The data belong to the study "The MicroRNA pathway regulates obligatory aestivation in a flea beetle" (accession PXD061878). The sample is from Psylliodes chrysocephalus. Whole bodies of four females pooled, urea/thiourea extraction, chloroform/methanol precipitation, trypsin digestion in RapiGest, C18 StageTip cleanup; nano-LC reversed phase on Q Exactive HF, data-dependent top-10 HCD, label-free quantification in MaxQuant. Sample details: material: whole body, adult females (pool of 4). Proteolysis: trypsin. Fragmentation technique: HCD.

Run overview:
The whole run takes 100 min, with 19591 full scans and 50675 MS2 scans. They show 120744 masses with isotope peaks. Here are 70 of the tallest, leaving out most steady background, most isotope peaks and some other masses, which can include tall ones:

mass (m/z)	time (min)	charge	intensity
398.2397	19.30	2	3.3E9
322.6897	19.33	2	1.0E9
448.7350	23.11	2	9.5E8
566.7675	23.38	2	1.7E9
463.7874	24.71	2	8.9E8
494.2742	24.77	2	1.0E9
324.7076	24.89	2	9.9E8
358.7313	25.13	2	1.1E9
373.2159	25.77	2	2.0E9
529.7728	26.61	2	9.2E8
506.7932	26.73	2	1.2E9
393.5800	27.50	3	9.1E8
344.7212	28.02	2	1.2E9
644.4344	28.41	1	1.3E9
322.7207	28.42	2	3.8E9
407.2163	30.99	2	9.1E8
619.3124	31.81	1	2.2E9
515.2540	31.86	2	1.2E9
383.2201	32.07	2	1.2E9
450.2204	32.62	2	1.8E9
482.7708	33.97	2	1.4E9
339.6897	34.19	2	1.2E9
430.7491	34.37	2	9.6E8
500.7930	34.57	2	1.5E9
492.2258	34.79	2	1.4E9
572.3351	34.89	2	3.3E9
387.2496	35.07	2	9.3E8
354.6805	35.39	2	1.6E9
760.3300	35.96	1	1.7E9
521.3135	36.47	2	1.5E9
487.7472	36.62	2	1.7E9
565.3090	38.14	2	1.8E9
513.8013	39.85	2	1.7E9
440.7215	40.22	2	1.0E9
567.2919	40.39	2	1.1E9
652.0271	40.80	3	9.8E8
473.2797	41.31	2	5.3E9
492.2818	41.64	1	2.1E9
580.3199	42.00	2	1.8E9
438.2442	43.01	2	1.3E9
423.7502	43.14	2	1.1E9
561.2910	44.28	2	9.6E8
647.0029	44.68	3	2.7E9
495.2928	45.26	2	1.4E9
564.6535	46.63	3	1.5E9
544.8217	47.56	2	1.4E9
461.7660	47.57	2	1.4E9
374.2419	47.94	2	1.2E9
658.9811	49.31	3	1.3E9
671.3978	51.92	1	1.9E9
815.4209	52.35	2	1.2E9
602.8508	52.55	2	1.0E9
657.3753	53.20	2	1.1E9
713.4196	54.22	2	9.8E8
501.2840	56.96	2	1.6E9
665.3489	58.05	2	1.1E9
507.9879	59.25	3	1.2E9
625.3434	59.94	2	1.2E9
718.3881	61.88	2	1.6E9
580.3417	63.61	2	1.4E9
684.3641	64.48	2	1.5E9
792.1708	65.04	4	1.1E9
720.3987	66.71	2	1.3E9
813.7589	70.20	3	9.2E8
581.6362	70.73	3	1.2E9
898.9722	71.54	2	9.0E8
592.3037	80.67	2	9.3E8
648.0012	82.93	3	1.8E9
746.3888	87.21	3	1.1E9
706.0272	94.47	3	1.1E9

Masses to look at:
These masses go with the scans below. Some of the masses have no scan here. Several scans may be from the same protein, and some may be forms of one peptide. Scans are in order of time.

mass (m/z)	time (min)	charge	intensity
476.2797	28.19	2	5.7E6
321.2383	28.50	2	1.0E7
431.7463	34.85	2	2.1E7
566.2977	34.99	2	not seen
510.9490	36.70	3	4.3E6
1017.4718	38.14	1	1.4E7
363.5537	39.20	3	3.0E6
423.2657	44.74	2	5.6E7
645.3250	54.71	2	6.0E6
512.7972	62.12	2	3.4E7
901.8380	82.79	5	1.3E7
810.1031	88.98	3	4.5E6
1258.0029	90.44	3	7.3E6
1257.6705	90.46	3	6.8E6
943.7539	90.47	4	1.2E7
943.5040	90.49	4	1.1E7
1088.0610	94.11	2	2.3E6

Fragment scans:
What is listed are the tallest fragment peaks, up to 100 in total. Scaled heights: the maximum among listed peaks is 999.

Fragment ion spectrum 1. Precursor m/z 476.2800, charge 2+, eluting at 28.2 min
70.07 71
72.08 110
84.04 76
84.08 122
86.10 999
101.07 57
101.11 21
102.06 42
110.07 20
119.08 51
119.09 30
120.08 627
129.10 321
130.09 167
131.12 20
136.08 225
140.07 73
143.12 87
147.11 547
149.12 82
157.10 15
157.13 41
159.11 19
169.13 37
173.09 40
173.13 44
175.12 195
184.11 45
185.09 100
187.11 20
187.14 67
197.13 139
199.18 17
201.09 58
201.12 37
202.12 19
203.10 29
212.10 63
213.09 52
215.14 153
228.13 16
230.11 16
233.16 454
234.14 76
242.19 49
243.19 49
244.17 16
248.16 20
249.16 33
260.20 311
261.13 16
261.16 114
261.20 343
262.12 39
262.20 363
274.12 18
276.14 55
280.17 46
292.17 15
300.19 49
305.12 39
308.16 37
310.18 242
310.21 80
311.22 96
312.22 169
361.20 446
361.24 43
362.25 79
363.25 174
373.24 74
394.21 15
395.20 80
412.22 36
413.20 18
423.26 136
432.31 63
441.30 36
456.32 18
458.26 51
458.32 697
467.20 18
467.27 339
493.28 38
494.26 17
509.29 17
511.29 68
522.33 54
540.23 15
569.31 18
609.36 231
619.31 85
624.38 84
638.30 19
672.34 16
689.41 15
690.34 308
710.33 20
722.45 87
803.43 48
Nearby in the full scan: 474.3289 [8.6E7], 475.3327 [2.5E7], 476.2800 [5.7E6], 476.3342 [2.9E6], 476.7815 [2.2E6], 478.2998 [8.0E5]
Proposed peptide: QTISVLYK
P(correct): 0.99
Other possibilities: none
Fragment annotation:
  72.08 imm(V)
  84.04 imm(Q-NH3)
  84.08 imm(K-NH3)
  86.10 imm(L/I)
  101.07 a1
  101.11 imm(K)
  129.10 y1-H2O
  130.09 y1-NH3
  136.08 imm(Y)
  147.11 y1
  202.12 a2
  212.10 b2-H2O
  213.09 b2-NH3
  230.11 b2
  292.17 y2-H2O
  300.19 internal-ISV
  310.18 y2
  412.22 b4-H2O
  413.20 b4-NH3
  423.26 y3
  467.27 parent-H2O++
  511.29 b5-H2O
  522.33 y4
  609.36 y5
  624.38 b6-H2O
  722.45 y6

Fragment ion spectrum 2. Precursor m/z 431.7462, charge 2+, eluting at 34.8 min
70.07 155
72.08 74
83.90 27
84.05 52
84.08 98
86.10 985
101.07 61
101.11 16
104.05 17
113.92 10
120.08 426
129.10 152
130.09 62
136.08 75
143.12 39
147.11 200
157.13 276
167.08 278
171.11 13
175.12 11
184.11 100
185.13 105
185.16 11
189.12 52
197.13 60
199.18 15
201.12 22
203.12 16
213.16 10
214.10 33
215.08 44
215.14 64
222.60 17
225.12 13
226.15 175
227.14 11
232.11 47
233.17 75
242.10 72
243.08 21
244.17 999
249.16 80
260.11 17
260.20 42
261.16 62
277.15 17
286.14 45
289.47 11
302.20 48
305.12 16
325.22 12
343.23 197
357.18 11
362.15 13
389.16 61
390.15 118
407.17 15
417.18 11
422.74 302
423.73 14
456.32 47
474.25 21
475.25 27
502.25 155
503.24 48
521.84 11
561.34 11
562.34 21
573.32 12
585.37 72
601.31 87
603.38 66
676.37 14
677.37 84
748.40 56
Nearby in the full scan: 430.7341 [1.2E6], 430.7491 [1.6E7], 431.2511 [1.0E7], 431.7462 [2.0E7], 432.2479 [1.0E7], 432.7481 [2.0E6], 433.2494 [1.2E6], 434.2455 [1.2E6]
Proposed peptide: QMFLVPK
P(correct): 0.99
Other possibilities: none
Fragment annotation:
  70.07 imm(P)
  72.08 imm(V)
  84.05 imm(Q-NH3)
  84.08 imm(K-NH3)
  86.10 imm(L/I)
  101.07 a1
  101.11 imm(K)
  104.05 imm(M)
  120.08 imm(F)
  129.10 y1-H2O
  130.09 y1-NH3
  147.11 y1
  185.16 internal-LV-CO
  197.13 internal-VP
  213.16 internal-LV
  226.15 y2-H2O
  227.14 y2-NH3
  232.11 a2
  233.17 internal-FL-CO
  242.10 b2-H2O
  243.08 b2-NH3
  244.17 y2
  260.11 b2
  261.16 internal-FL
  302.20 y5++
  325.22 y3-H2O
  343.23 y3
  389.16 b3-H2O
  390.15 b3-NH3
  407.17 b3
  422.74 parent-H2O++
  456.32 y4
  502.25 b4-H2O
  601.31 b5-H2O
  603.38 y5

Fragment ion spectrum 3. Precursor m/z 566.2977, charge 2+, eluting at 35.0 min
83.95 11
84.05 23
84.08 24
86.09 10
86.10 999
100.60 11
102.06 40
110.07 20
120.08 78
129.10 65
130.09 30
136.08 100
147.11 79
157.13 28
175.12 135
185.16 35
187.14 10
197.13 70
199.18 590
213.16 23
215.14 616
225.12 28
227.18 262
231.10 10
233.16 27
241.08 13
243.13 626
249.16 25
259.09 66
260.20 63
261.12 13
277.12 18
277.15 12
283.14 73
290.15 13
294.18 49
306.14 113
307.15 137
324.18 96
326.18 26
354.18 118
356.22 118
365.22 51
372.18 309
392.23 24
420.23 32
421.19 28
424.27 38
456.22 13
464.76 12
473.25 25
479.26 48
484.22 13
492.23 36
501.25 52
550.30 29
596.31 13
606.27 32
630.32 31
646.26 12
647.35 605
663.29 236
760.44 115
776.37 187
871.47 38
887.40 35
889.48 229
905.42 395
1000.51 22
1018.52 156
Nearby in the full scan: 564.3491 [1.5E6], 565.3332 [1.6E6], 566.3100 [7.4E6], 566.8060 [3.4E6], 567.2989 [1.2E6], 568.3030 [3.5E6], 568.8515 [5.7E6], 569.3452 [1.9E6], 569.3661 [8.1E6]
Proposed peptide: IIELGNAMDR
P(correct): 0.99
Other possibilities: none
Fragment annotation:
  84.05 imm(E-H2O)
  86.10 imm(L/I)
  102.06 imm(E)
  175.12 y1
  199.18 a2
  215.14 internal-IE-CO
  225.12 internal-IE-H2O
  227.18 b2
  243.13 internal-IE
  290.15 y2
  356.22 b3
  421.19 y3
  492.23 y4
  606.27 y5
  646.26 y6-NH3
  663.29 y6
  776.37 y7
  887.40 y8-H2O
  905.42 y8

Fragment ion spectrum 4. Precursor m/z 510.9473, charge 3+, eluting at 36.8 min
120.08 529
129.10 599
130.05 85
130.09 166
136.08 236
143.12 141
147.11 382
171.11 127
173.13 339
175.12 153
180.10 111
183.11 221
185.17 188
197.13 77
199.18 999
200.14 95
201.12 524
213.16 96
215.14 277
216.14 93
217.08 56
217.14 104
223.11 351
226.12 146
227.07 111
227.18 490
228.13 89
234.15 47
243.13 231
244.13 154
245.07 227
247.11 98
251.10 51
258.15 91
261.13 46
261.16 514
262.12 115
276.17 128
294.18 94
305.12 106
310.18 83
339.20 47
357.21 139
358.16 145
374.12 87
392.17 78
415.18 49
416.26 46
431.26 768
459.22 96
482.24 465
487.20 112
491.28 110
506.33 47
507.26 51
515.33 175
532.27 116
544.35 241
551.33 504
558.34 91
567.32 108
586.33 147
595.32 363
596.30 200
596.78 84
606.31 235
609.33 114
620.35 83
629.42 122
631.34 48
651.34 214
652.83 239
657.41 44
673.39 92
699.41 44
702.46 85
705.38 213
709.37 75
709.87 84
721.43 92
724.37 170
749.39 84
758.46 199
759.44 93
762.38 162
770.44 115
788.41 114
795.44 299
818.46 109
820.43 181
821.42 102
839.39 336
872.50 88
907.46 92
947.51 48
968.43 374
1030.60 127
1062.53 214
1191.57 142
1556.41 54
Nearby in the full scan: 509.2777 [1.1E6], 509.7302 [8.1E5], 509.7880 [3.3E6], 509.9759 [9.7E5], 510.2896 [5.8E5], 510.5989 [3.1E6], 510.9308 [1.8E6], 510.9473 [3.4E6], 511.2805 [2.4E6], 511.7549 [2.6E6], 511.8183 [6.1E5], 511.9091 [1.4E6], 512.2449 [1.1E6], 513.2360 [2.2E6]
Proposed peptide: ILIEDELVDSKEK
P(correct): 0.99
Other possibilities: none
Fragment annotation:
  129.10 y1-H2O
  130.09 y1-NH3
  147.11 y1
  199.18 a2
  227.18 b2
  258.15 y2-H2O
  358.16 internal-IED
  374.12 internal-EDE
  487.20 internal-IEDE
  491.28 y4
  596.30 y10++
  606.31 y5
  652.83 y11++
  705.38 y6
  709.37 y12++
  818.46 y7
  947.51 y8
  1062.53 y9
  1191.57 y10

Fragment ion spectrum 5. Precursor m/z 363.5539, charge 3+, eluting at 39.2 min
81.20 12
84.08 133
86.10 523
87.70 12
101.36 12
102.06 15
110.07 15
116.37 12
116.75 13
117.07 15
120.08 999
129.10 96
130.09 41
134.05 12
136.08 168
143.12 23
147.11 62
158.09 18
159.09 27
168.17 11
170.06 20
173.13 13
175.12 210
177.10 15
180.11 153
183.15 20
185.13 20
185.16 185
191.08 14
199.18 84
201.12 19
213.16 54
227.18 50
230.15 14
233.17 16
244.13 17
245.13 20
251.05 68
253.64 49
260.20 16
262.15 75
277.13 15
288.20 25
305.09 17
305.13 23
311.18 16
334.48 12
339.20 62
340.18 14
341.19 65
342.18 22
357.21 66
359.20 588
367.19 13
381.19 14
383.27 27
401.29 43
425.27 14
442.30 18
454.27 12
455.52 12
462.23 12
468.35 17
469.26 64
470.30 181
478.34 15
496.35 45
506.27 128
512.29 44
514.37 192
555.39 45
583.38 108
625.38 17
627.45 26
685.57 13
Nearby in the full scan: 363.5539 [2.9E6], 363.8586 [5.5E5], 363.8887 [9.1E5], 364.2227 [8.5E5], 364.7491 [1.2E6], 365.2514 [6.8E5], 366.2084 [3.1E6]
Proposed peptide: DKLLIFPSR
P(correct): 0.99
Other possibilities: none
Fragment annotation:
  84.08 imm(K-NH3)
  86.10 imm(L/I)
  120.08 imm(F)
  158.09 y1-NH3
  175.12 y1
  180.11 y3++
  199.18 internal-LL-CO
  227.18 internal-LL
  244.13 b2
  245.13 y2-NH3
  253.64 y4++
  262.15 y2
  339.20 b3-H2O
  340.18 b3-NH3
  341.19 y3-H2O
  342.18 y3-NH3
  357.21 b3
  359.20 y3
  442.30 a4
  468.35 internal-KLLI
  470.30 b4
  506.27 y4
  555.39 a5
  583.38 b5

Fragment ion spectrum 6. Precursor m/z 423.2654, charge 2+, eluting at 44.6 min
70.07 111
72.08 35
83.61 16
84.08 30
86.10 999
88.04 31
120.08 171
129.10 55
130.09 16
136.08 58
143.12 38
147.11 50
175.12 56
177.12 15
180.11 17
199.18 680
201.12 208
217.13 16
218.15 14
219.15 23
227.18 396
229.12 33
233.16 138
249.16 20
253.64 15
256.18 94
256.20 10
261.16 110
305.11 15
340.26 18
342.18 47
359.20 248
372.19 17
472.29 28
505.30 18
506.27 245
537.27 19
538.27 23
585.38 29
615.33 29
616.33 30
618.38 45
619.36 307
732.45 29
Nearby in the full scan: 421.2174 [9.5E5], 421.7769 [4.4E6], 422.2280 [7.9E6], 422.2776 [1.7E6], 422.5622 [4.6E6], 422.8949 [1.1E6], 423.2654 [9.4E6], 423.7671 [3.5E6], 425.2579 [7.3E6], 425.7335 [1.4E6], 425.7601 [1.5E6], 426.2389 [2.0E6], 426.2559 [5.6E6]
Compared with scan 5, this peptide measures about 243.12 Da lighter. Shared peaks include scan 5's y1, y3, y4 and y4++. Shifted by that mass: scan 5's b4 to 227.18 (b2 here), b5 to 340.26 (b3 here).
Proposed peptide: LLIFPSR
P(correct): 0.80
Other possibilities: none
Fragment annotation:
  70.07 imm(P)
  86.10 imm(L/I)
  120.08 imm(F)
  175.12 y1
  199.18 a2
  227.18 b2
  233.16 internal-IF-CO
  253.64 y4++
  261.16 internal-IF
  340.26 b3
  342.18 y3-NH3
  359.20 y3
  506.27 y4
  619.36 y5
  732.45 y6

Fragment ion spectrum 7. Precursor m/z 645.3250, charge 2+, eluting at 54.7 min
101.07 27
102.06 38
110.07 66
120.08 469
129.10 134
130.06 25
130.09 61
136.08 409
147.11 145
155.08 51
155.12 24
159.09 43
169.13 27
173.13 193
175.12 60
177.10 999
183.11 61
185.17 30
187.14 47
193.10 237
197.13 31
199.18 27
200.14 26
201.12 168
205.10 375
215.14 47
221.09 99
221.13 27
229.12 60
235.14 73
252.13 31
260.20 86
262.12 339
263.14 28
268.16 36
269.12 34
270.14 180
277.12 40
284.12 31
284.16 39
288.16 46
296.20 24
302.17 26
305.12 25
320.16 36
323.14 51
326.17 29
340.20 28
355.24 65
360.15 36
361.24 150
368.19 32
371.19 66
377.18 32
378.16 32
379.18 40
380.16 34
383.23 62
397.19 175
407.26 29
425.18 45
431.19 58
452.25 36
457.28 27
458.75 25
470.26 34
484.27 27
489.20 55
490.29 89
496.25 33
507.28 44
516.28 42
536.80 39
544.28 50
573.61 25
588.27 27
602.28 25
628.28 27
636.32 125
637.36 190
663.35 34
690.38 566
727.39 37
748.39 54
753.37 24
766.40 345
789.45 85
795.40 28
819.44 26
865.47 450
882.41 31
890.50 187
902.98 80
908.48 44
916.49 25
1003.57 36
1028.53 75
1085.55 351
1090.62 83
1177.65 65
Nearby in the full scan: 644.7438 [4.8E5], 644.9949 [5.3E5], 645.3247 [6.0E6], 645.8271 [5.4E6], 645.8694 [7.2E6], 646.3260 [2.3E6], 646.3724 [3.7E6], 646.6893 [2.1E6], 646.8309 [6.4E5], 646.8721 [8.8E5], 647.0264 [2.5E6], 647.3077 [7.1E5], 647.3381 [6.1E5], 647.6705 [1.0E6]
Proposed peptide: GFGYVEFETLK
P(correct): 0.99
Other possibilities: none
Fragment annotation:
  102.06 imm(E)
  120.08 imm(F)
  129.10 y1-H2O
  130.09 y1-NH3
  136.08 imm(Y)
  147.11 y1
  177.10 a2
  187.14 internal-TL-CO
  193.10 internal-GY-CO
  197.13 internal-TL-H2O
  201.12 internal-VE-CO
  205.10 b2
  215.14 internal-TL
  221.09 internal-GY
  229.12 internal-VE
  235.14 internal-YV-CO
  260.20 y2
  262.12 b3
  263.14 internal-YV
  277.12 internal-EF
  320.16 internal-GYV
  360.15 internal-FET-H2O
  361.24 y3
  378.16 internal-FET
  397.19 a4
  425.18 b4
  490.29 y4
  636.32 parent-H2O++
  637.36 y5
  748.39 y6-H2O
  766.40 y6
  865.47 y7
  1028.53 y8
  1085.55 y9

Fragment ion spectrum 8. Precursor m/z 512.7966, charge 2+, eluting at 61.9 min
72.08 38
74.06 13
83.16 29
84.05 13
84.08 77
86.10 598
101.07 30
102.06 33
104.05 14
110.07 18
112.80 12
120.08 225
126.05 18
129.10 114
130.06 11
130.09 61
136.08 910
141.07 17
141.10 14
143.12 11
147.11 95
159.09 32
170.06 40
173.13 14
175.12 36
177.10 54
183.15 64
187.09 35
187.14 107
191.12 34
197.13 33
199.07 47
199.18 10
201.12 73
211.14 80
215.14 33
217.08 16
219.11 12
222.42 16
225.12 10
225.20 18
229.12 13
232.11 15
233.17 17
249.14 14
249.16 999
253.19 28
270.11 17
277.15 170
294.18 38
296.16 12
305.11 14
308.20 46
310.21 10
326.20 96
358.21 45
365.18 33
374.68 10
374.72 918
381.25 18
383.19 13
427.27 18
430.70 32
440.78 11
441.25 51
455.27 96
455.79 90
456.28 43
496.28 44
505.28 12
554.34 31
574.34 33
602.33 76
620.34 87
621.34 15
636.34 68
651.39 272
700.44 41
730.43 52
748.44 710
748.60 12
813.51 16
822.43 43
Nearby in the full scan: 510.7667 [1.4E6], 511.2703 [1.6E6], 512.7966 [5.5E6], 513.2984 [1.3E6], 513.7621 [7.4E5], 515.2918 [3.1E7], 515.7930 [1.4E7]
Proposed peptide: YLPPLFFK
P(correct): 0.99
Other possibilities: none
Fragment annotation:
  84.08 imm(K-NH3)
  86.10 imm(L/I)
  120.08 imm(F)
  129.10 y1-H2O
  130.09 y1-NH3
  136.08 imm(Y)
  147.11 y1
  183.15 internal-LP-CO
  211.14 internal-LP
  249.16 a2
  277.15 b2
  294.18 y2
  308.20 internal-LPP
  326.20 y5++
  358.21 internal-PLF
  374.72 y6++
  441.25 y3
  455.27 internal-PPLF
  505.28 internal-PLFF
  554.34 y4
  602.33 internal-PPLFF
  651.39 y5
  748.44 y6

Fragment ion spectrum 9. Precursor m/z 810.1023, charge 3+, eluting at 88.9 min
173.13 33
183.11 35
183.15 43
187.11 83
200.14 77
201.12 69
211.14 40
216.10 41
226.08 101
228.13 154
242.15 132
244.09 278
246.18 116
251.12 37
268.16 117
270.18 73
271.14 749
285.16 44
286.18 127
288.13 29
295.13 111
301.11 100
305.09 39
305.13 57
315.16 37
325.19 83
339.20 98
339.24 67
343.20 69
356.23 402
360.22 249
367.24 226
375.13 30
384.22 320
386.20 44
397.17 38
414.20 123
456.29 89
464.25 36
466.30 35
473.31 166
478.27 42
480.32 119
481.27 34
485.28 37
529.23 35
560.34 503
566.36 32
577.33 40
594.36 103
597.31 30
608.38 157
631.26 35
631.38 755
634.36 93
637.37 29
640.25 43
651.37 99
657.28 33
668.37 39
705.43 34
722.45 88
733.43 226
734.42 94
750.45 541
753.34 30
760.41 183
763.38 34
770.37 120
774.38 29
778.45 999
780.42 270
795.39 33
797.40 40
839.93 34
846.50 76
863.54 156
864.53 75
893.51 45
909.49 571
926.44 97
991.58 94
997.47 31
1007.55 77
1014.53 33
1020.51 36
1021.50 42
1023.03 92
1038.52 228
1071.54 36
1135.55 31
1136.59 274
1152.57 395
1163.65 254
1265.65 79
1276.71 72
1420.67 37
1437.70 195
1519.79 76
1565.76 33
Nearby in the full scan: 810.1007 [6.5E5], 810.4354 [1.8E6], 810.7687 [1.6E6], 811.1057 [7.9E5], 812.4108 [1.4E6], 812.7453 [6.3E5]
Proposed peptide: VGNLPLGVIQGDINEMFASLNVK
P(correct): 0.99
Other possibilities: none
Fragment annotation:
  173.13 internal-SL-CO
  183.11 internal-SL-H2O
  183.15 internal-LP-CO
  200.14 internal-NL-CO
  201.12 internal-SL
  211.14 internal-LP
  216.10 internal-NE-CO
  226.08 internal-NE-H2O
  228.13 internal-NL
  242.15 internal-IQ
  244.09 internal-NE
  246.18 y2
  268.16 internal-PLG
  270.18 internal-LGV
  271.14 b3
  285.16 internal-GNL
  301.11 internal-QGD
  315.16 internal-SLN
  325.19 internal-NLP
  343.20 y3-NH3
  356.23 a4
  360.22 y3
  375.13 internal-NEM
  384.22 b4
  386.20 internal-ASLN
  414.20 internal-IQGD
  464.25 b5-NH3
  473.31 y4
  480.32 internal-PLGVI
  481.27 b5
  560.34 y5
  566.36 a6
  577.33 b6-NH3
  594.36 b6
  608.38 internal-PLGVIQ
  631.38 y6
  634.36 b7-NH3
  651.37 b7
  722.45 a8
  733.43 b8-NH3
  750.45 b8
  774.38 y14-H2O++
  778.45 y7
  839.93 y15++
  846.50 b9-NH3
  863.54 b9
  909.49 y8
  991.58 b10
  1014.53 y19-NH3++
  1020.51 y9-H2O
  1021.50 y9-NH3
  1023.03 y19++
  1038.52 y9
  1135.55 y10-NH3
  1136.59 y21++
  1152.57 y10
  1163.65 b12
  1265.65 y11
  1276.71 b13
  1420.67 y13-NH3
  1437.70 y13
  1519.79 b15
  1565.76 y14

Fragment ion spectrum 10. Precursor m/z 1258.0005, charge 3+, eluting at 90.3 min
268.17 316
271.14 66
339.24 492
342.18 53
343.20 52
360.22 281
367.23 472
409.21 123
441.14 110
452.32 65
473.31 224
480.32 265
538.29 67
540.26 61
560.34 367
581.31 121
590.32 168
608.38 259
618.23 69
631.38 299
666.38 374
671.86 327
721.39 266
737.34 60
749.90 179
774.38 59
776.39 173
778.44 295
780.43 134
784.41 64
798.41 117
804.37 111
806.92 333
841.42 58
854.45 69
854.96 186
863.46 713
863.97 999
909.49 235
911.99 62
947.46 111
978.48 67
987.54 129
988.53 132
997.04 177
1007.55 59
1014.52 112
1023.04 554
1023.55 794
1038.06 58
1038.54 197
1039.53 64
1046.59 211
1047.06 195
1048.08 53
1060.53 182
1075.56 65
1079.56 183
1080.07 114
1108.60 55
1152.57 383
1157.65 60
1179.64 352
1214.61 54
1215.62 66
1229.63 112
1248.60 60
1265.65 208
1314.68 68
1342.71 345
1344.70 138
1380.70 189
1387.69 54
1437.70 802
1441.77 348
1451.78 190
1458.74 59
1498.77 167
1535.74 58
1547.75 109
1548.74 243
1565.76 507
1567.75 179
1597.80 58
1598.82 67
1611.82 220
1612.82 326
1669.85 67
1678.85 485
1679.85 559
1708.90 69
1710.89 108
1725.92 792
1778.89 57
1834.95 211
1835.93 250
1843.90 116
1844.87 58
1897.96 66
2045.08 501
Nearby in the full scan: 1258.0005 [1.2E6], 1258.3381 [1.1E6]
Proposed peptide: KPLPTEPPFTAYVGNLPLGVIQGDINEMFASLNVK at M+2
P(correct): 0.99
Other possibilities: none
Fragment annotation:
  268.17 internal-PLG
  271.14 internal-VGN
  339.24 b3
  342.18 internal-PPF
  343.20 y3-NH3
  360.22 y3
  367.23 internal-PLGV
  473.31 y4
  480.32 internal-PLGVI
  538.29 internal-PLPTE
  560.34 y5
  581.31 b11-H2O++
  590.32 b11++
  631.38 y6
  666.38 b6
  671.86 b12++
  721.39 b13++
  749.90 b14++
  774.38 y14-H2O++
  778.44 y7
  798.41 b15-NH3++
  806.92 b15++
  854.45 b16-H2O++
  854.96 b16-NH3++
  863.46 b16++
  863.97 b16++ 13C
  909.49 y8
  911.99 b17++
  988.53 b19-NH3++
  997.04 b19++
  1007.55 b9
  1014.52 y19-NH3++
  1023.04 y19++
  1023.55 y19++ 13C
  1038.06 b20-NH3++
  1038.54 y9
  1046.59 b20++
  1108.60 b10
  1152.57 y10
  1179.64 b11
  1265.65 y11
  1342.71 b12
  1380.70 y12
  1437.70 y13
  1441.77 b13
  1547.75 y14-H2O
  1548.74 y14-NH3
  1565.76 y14
  1612.82 b15
  1678.85 y15
  1679.85 y15 13C
  1708.90 b16-NH3
  1725.92 b16
  1834.95 y17
  2045.08 y19

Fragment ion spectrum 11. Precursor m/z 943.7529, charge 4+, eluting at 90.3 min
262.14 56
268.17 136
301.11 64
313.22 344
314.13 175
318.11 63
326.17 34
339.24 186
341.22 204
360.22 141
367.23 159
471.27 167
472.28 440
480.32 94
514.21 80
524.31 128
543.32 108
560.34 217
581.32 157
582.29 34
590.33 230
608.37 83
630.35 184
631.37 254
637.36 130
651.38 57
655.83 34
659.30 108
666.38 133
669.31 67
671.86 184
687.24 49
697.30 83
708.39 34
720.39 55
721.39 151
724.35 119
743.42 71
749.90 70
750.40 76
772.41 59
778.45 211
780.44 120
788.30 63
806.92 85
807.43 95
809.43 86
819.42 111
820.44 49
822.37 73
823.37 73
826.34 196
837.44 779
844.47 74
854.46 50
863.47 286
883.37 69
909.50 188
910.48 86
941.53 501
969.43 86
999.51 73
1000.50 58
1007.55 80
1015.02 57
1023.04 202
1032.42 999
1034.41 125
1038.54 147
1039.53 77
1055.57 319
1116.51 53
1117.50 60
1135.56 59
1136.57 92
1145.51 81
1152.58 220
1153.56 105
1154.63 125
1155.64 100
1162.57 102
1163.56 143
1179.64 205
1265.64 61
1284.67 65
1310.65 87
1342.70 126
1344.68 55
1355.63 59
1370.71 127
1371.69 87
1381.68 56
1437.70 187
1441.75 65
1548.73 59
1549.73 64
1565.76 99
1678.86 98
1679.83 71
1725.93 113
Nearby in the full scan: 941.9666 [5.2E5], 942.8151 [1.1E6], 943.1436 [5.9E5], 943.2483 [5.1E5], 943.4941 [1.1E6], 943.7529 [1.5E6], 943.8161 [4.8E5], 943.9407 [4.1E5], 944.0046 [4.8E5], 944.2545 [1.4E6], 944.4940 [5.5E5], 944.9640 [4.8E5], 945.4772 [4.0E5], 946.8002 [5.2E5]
Proposed peptide: KPLPTEPPFTAYVGNLPLGVIQGDINEMFASLNVK at M+2
P(correct): 0.99
Other possibilities: none
Fragment annotation:
  268.17 internal-PLG
  301.11 internal-QGD
  339.24 b3
  341.22 internal-VIQ
  360.22 y3
  367.23 internal-PLGV
  480.32 internal-PLGVI
  543.32 y5-NH3
  560.34 y5
  581.32 b11-H2O++
  590.33 b11++
  608.37 internal-PLGVIQ
  631.37 y6
  666.38 b6
  671.86 b12++
  721.39 b13++
  749.90 b14++
  750.40 b14++ 13C
  778.45 y7
  806.92 b15++
  807.43 b15++ 13C
  854.46 b16-H2O++
  863.47 b16++
  909.50 y8
  1007.55 b9
  1023.04 y19++
  1038.54 y9
  1135.56 y10-NH3
  1136.57 y10-NH3 13C
  1152.58 y10
  1179.64 b11
  1265.64 y11
  1342.70 b12
  1437.70 y13
  1441.75 b13
  1548.73 y14-NH3
  1549.73 y14-NH3 13C
  1565.76 y14
  1678.86 y15
  1725.93 b16

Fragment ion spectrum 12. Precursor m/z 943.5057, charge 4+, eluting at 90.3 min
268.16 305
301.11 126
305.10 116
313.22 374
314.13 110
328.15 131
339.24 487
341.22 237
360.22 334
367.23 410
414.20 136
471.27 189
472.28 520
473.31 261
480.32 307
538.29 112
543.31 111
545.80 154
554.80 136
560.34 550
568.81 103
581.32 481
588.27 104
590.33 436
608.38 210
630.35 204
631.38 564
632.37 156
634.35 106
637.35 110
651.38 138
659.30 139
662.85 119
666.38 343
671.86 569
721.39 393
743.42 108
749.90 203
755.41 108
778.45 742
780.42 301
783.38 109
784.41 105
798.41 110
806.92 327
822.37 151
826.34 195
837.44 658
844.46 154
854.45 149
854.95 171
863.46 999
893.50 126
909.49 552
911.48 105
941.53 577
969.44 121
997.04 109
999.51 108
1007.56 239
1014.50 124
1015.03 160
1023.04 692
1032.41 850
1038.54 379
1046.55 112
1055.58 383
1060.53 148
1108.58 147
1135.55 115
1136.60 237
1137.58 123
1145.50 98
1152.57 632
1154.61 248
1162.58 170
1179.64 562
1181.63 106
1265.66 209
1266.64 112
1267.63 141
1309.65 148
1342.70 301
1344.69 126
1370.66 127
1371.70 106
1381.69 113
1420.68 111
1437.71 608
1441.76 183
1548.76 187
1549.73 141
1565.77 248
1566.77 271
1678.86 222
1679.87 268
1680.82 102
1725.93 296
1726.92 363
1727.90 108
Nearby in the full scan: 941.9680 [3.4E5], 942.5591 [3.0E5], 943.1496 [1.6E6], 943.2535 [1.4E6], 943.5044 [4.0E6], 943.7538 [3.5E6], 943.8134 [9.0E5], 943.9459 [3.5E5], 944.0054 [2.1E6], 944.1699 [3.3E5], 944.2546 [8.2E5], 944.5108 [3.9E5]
Proposed peptide: KPLPTEPPFTAYVGNLPLGVIQGDINEMFASLNVK at M+1
P(correct): 0.99
Other possibilities: none
Fragment annotation:
  268.16 internal-PLG
  301.11 internal-QGD
  328.15 internal-PTE
  339.24 b3
  341.22 internal-VIQ
  360.22 y3
  367.23 internal-PLGV
  414.20 internal-IQGD
  473.31 y4
  480.32 internal-PLGVI
  538.29 internal-PLPTE
  543.31 y5-NH3
  545.80 b10-H2O++
  554.80 b10++
  560.34 y5
  581.32 b11-H2O++
  590.33 b11++
  608.38 internal-PLGVIQ
  631.38 y6
  662.85 b12-H2O++
  666.38 b6
  671.86 b12++
  721.39 b13++
  749.90 b14++
  778.45 y7
  783.38 y14++
  798.41 b15-NH3++
  806.92 b15++
  854.45 b16-H2O++
  854.95 b16-NH3++
  863.46 b16++
  909.49 y8
  997.04 b19++
  1007.56 b9
  1023.04 y19++
  1038.54 y9
  1135.55 y10-NH3
  1136.60 y21++
  1152.57 y10
  1179.64 b11
  1265.66 y11
  1342.70 b12
  1420.68 y13-NH3
  1437.71 y13
  1441.76 b13
  1548.76 y14-NH3
  1565.77 y14
  1566.77 y14 13C
  1678.86 y15
  1679.87 y15 13C
  1725.93 b16
  1726.92 b16 13C

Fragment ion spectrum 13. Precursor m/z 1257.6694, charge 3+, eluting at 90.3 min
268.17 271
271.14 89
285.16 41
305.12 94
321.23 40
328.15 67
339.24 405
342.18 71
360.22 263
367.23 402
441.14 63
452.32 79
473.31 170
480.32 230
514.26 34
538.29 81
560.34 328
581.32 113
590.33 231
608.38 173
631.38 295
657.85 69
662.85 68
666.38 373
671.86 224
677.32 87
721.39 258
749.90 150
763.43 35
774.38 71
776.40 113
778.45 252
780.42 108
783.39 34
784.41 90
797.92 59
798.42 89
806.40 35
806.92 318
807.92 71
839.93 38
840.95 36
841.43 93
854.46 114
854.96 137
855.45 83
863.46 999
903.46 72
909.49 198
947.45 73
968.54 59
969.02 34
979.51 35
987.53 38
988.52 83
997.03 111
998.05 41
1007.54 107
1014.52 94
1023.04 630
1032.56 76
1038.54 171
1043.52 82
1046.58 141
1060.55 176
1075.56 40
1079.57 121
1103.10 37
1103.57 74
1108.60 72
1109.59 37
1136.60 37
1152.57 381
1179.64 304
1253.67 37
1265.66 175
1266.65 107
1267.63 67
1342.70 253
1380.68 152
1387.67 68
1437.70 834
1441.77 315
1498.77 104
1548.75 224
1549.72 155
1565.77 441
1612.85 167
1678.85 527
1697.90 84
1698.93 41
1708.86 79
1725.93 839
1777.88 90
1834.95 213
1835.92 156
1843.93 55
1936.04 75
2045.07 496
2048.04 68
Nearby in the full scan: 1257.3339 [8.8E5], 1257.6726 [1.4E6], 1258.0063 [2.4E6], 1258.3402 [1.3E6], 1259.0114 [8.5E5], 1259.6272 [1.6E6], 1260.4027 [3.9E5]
Proposed peptide: KPLPTEPPFTAYVGNLPLGVIQGDINEMFASLNVK at M+1
P(correct): 0.99
Other possibilities: none
Fragment annotation:
  268.17 internal-PLG
  271.14 internal-VGN
  285.16 internal-GNL
  321.23 b3-H2O
  328.15 internal-PTE
  339.24 b3
  342.18 internal-PPF
  360.22 y3
  367.23 internal-PLGV
  473.31 y4
  480.32 internal-PLGVI
  514.26 internal-PPFTA
  538.29 internal-PLPTE
  560.34 y5
  581.32 b11-H2O++
  590.33 b11++
  608.38 internal-PLGVIQ
  631.38 y6
  662.85 b12-H2O++
  666.38 b6
  671.86 b12++
  721.39 b13++
  749.90 b14++
  763.43 b7
  774.38 y14-H2O++
  778.45 y7
  783.39 y14++
  797.92 b15-H2O++
  798.42 b15-NH3++
  806.92 b15++
  839.93 y15++
  854.46 b16-H2O++
  854.96 b16-NH3++
  863.46 b16++
  909.49 y8
  968.54 b18++
  988.52 b19-NH3++
  997.03 b19++
  1014.52 y19-NH3++
  1023.04 y19++
  1038.54 y9
  1046.58 b20++
  1079.57 y20++
  1108.60 b10
  1136.60 y21++
  1152.57 y10
  1179.64 b11
  1265.66 y11
  1342.70 b12
  1380.68 y12
  1437.70 y13
  1441.77 b13
  1548.75 y14-NH3
  1565.77 y14
  1612.85 b15
  1678.85 y15
  1725.93 b16
  1834.95 y17
  1936.04 b18
  2045.07 y19

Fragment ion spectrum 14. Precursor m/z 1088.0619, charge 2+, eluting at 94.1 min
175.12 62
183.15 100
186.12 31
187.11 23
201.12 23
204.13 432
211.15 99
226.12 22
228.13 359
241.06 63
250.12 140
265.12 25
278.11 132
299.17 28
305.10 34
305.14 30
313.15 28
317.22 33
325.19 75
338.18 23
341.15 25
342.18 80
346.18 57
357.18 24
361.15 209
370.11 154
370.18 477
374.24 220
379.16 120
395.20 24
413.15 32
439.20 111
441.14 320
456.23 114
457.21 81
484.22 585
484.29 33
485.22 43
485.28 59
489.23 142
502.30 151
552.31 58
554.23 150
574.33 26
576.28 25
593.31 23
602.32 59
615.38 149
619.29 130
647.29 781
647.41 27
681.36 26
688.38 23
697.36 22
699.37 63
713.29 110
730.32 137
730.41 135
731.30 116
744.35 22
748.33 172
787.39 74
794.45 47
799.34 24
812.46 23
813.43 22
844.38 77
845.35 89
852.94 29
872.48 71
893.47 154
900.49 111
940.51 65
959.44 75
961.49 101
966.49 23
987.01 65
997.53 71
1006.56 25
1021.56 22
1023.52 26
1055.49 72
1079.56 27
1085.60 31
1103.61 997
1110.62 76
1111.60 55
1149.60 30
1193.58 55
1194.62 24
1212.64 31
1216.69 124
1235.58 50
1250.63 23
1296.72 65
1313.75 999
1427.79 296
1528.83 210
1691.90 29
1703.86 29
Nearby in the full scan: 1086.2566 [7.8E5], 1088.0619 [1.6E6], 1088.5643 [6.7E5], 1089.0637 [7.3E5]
Proposed peptide: C[Pyro-carbamidomethyl]LLNYTNPLPLYDIQGIGK
P(correct): 0.70
Other possibilities: none
Fragment annotation:
  183.15 internal-PL-CO
  186.12 y2-H2O
  187.11 y2-NH3
  204.13 y2
  211.15 internal-PL
  228.13 internal-LN
  250.12 internal-NY-CO
  265.12 internal-YT
  278.11 internal-NY
  299.17 internal-IQG
  313.15 internal-TNP
  317.22 y3
  325.19 internal-NPL
  342.18 a3
  357.18 internal-DIQ
  361.15 internal-NYT-H2O
  370.18 b3
  374.24 y4
  379.16 internal-NYT
  456.23 a4
  484.22 b4
  489.23 internal-PLYD
  502.30 y5
  552.31 y10++
  602.32 internal-PLYDI
  615.38 y6
  619.29 a5
  647.29 b5
  699.37 internal-PLPLYD
  730.32 b6-H2O
  730.41 y7
  748.33 b6
  844.38 b7-H2O
  845.35 b7-NH3
  893.47 y8
  959.44 b8
  1006.56 y9
  1055.49 b9-NH3
  1079.56 parent-NH3++
  1085.60 y10-H2O
  1103.61 y10
  1216.69 y11
  1296.72 y12-NH3
  1313.75 y12
  1427.79 y13
  1528.83 y14
  1691.90 y15

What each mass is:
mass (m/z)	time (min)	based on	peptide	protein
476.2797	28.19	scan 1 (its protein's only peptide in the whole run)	QTISVLYK	Uncharacterized protein (A0A9P0GN27) (rests on one peptide)
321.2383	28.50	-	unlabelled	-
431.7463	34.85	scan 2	QMFLVPK	DUF19 domain-containing protein (A0A9P0GD46)
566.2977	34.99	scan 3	IIELGNAMDR	DUF19 domain-containing protein (A0A9P0GD46)
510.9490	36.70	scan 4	ILIEDELVDSKEK	DUF19 domain-containing protein (A0A9P0GD46)
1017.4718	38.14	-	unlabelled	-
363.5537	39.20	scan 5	DKLLIFPSR	V-type proton ATPase subunit D (A0A9P0G544)
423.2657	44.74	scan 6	LLIFPSR (uncertain)	V-type proton ATPase subunit D (A0A9P0G544), if the peptide is right
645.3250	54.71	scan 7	GFGYVEFETLK	RRM domain-containing protein (A0A9P0D034)
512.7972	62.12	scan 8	YLPPLFFK	DUF19 domain-containing protein (A0A9P0GD46)
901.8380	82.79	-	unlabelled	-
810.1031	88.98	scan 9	VGNLPLGVIQGDINEMFASLNVK	RRM domain-containing protein (A0A9P0D034)
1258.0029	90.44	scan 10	KPLPTEPPFTAYVGNLPLGVIQGDINEMFASLNVK at M+2	RRM domain-containing protein (A0A9P0D034)
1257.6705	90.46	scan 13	KPLPTEPPFTAYVGNLPLGVIQGDINEMFASLNVK at M+1	RRM domain-containing protein (A0A9P0D034)
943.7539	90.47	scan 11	KPLPTEPPFTAYVGNLPLGVIQGDINEMFASLNVK at M+2	RRM domain-containing protein (A0A9P0D034)
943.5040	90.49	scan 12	KPLPTEPPFTAYVGNLPLGVIQGDINEMFASLNVK at M+1	RRM domain-containing protein (A0A9P0D034)
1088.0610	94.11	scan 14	C[Pyro-carbamidomethyl]LLNYTNPLPLYDIQGIGK (uncertain)	DUF19 domain-containing protein (A0A9P0GD46), if the peptide is right

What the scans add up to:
- Scans 2, 3, 4 and 8: 4 peptides of DUF19 domain-containing protein (PSYICH_LOCUS6243, A0A9P0GD46). These scans cover residues 274-280, 308-315, 358-370 and 432-441 of its 607 residues. Scan 14 may belong here too.
- Scans 7, 9, 10, 11, 12 and 13: 3 peptides of RRM domain-containing protein (PSYICH_LOCUS8909, A0A9P0D034). These scans cover residues 34-68 and 83-93 of its 300 residues.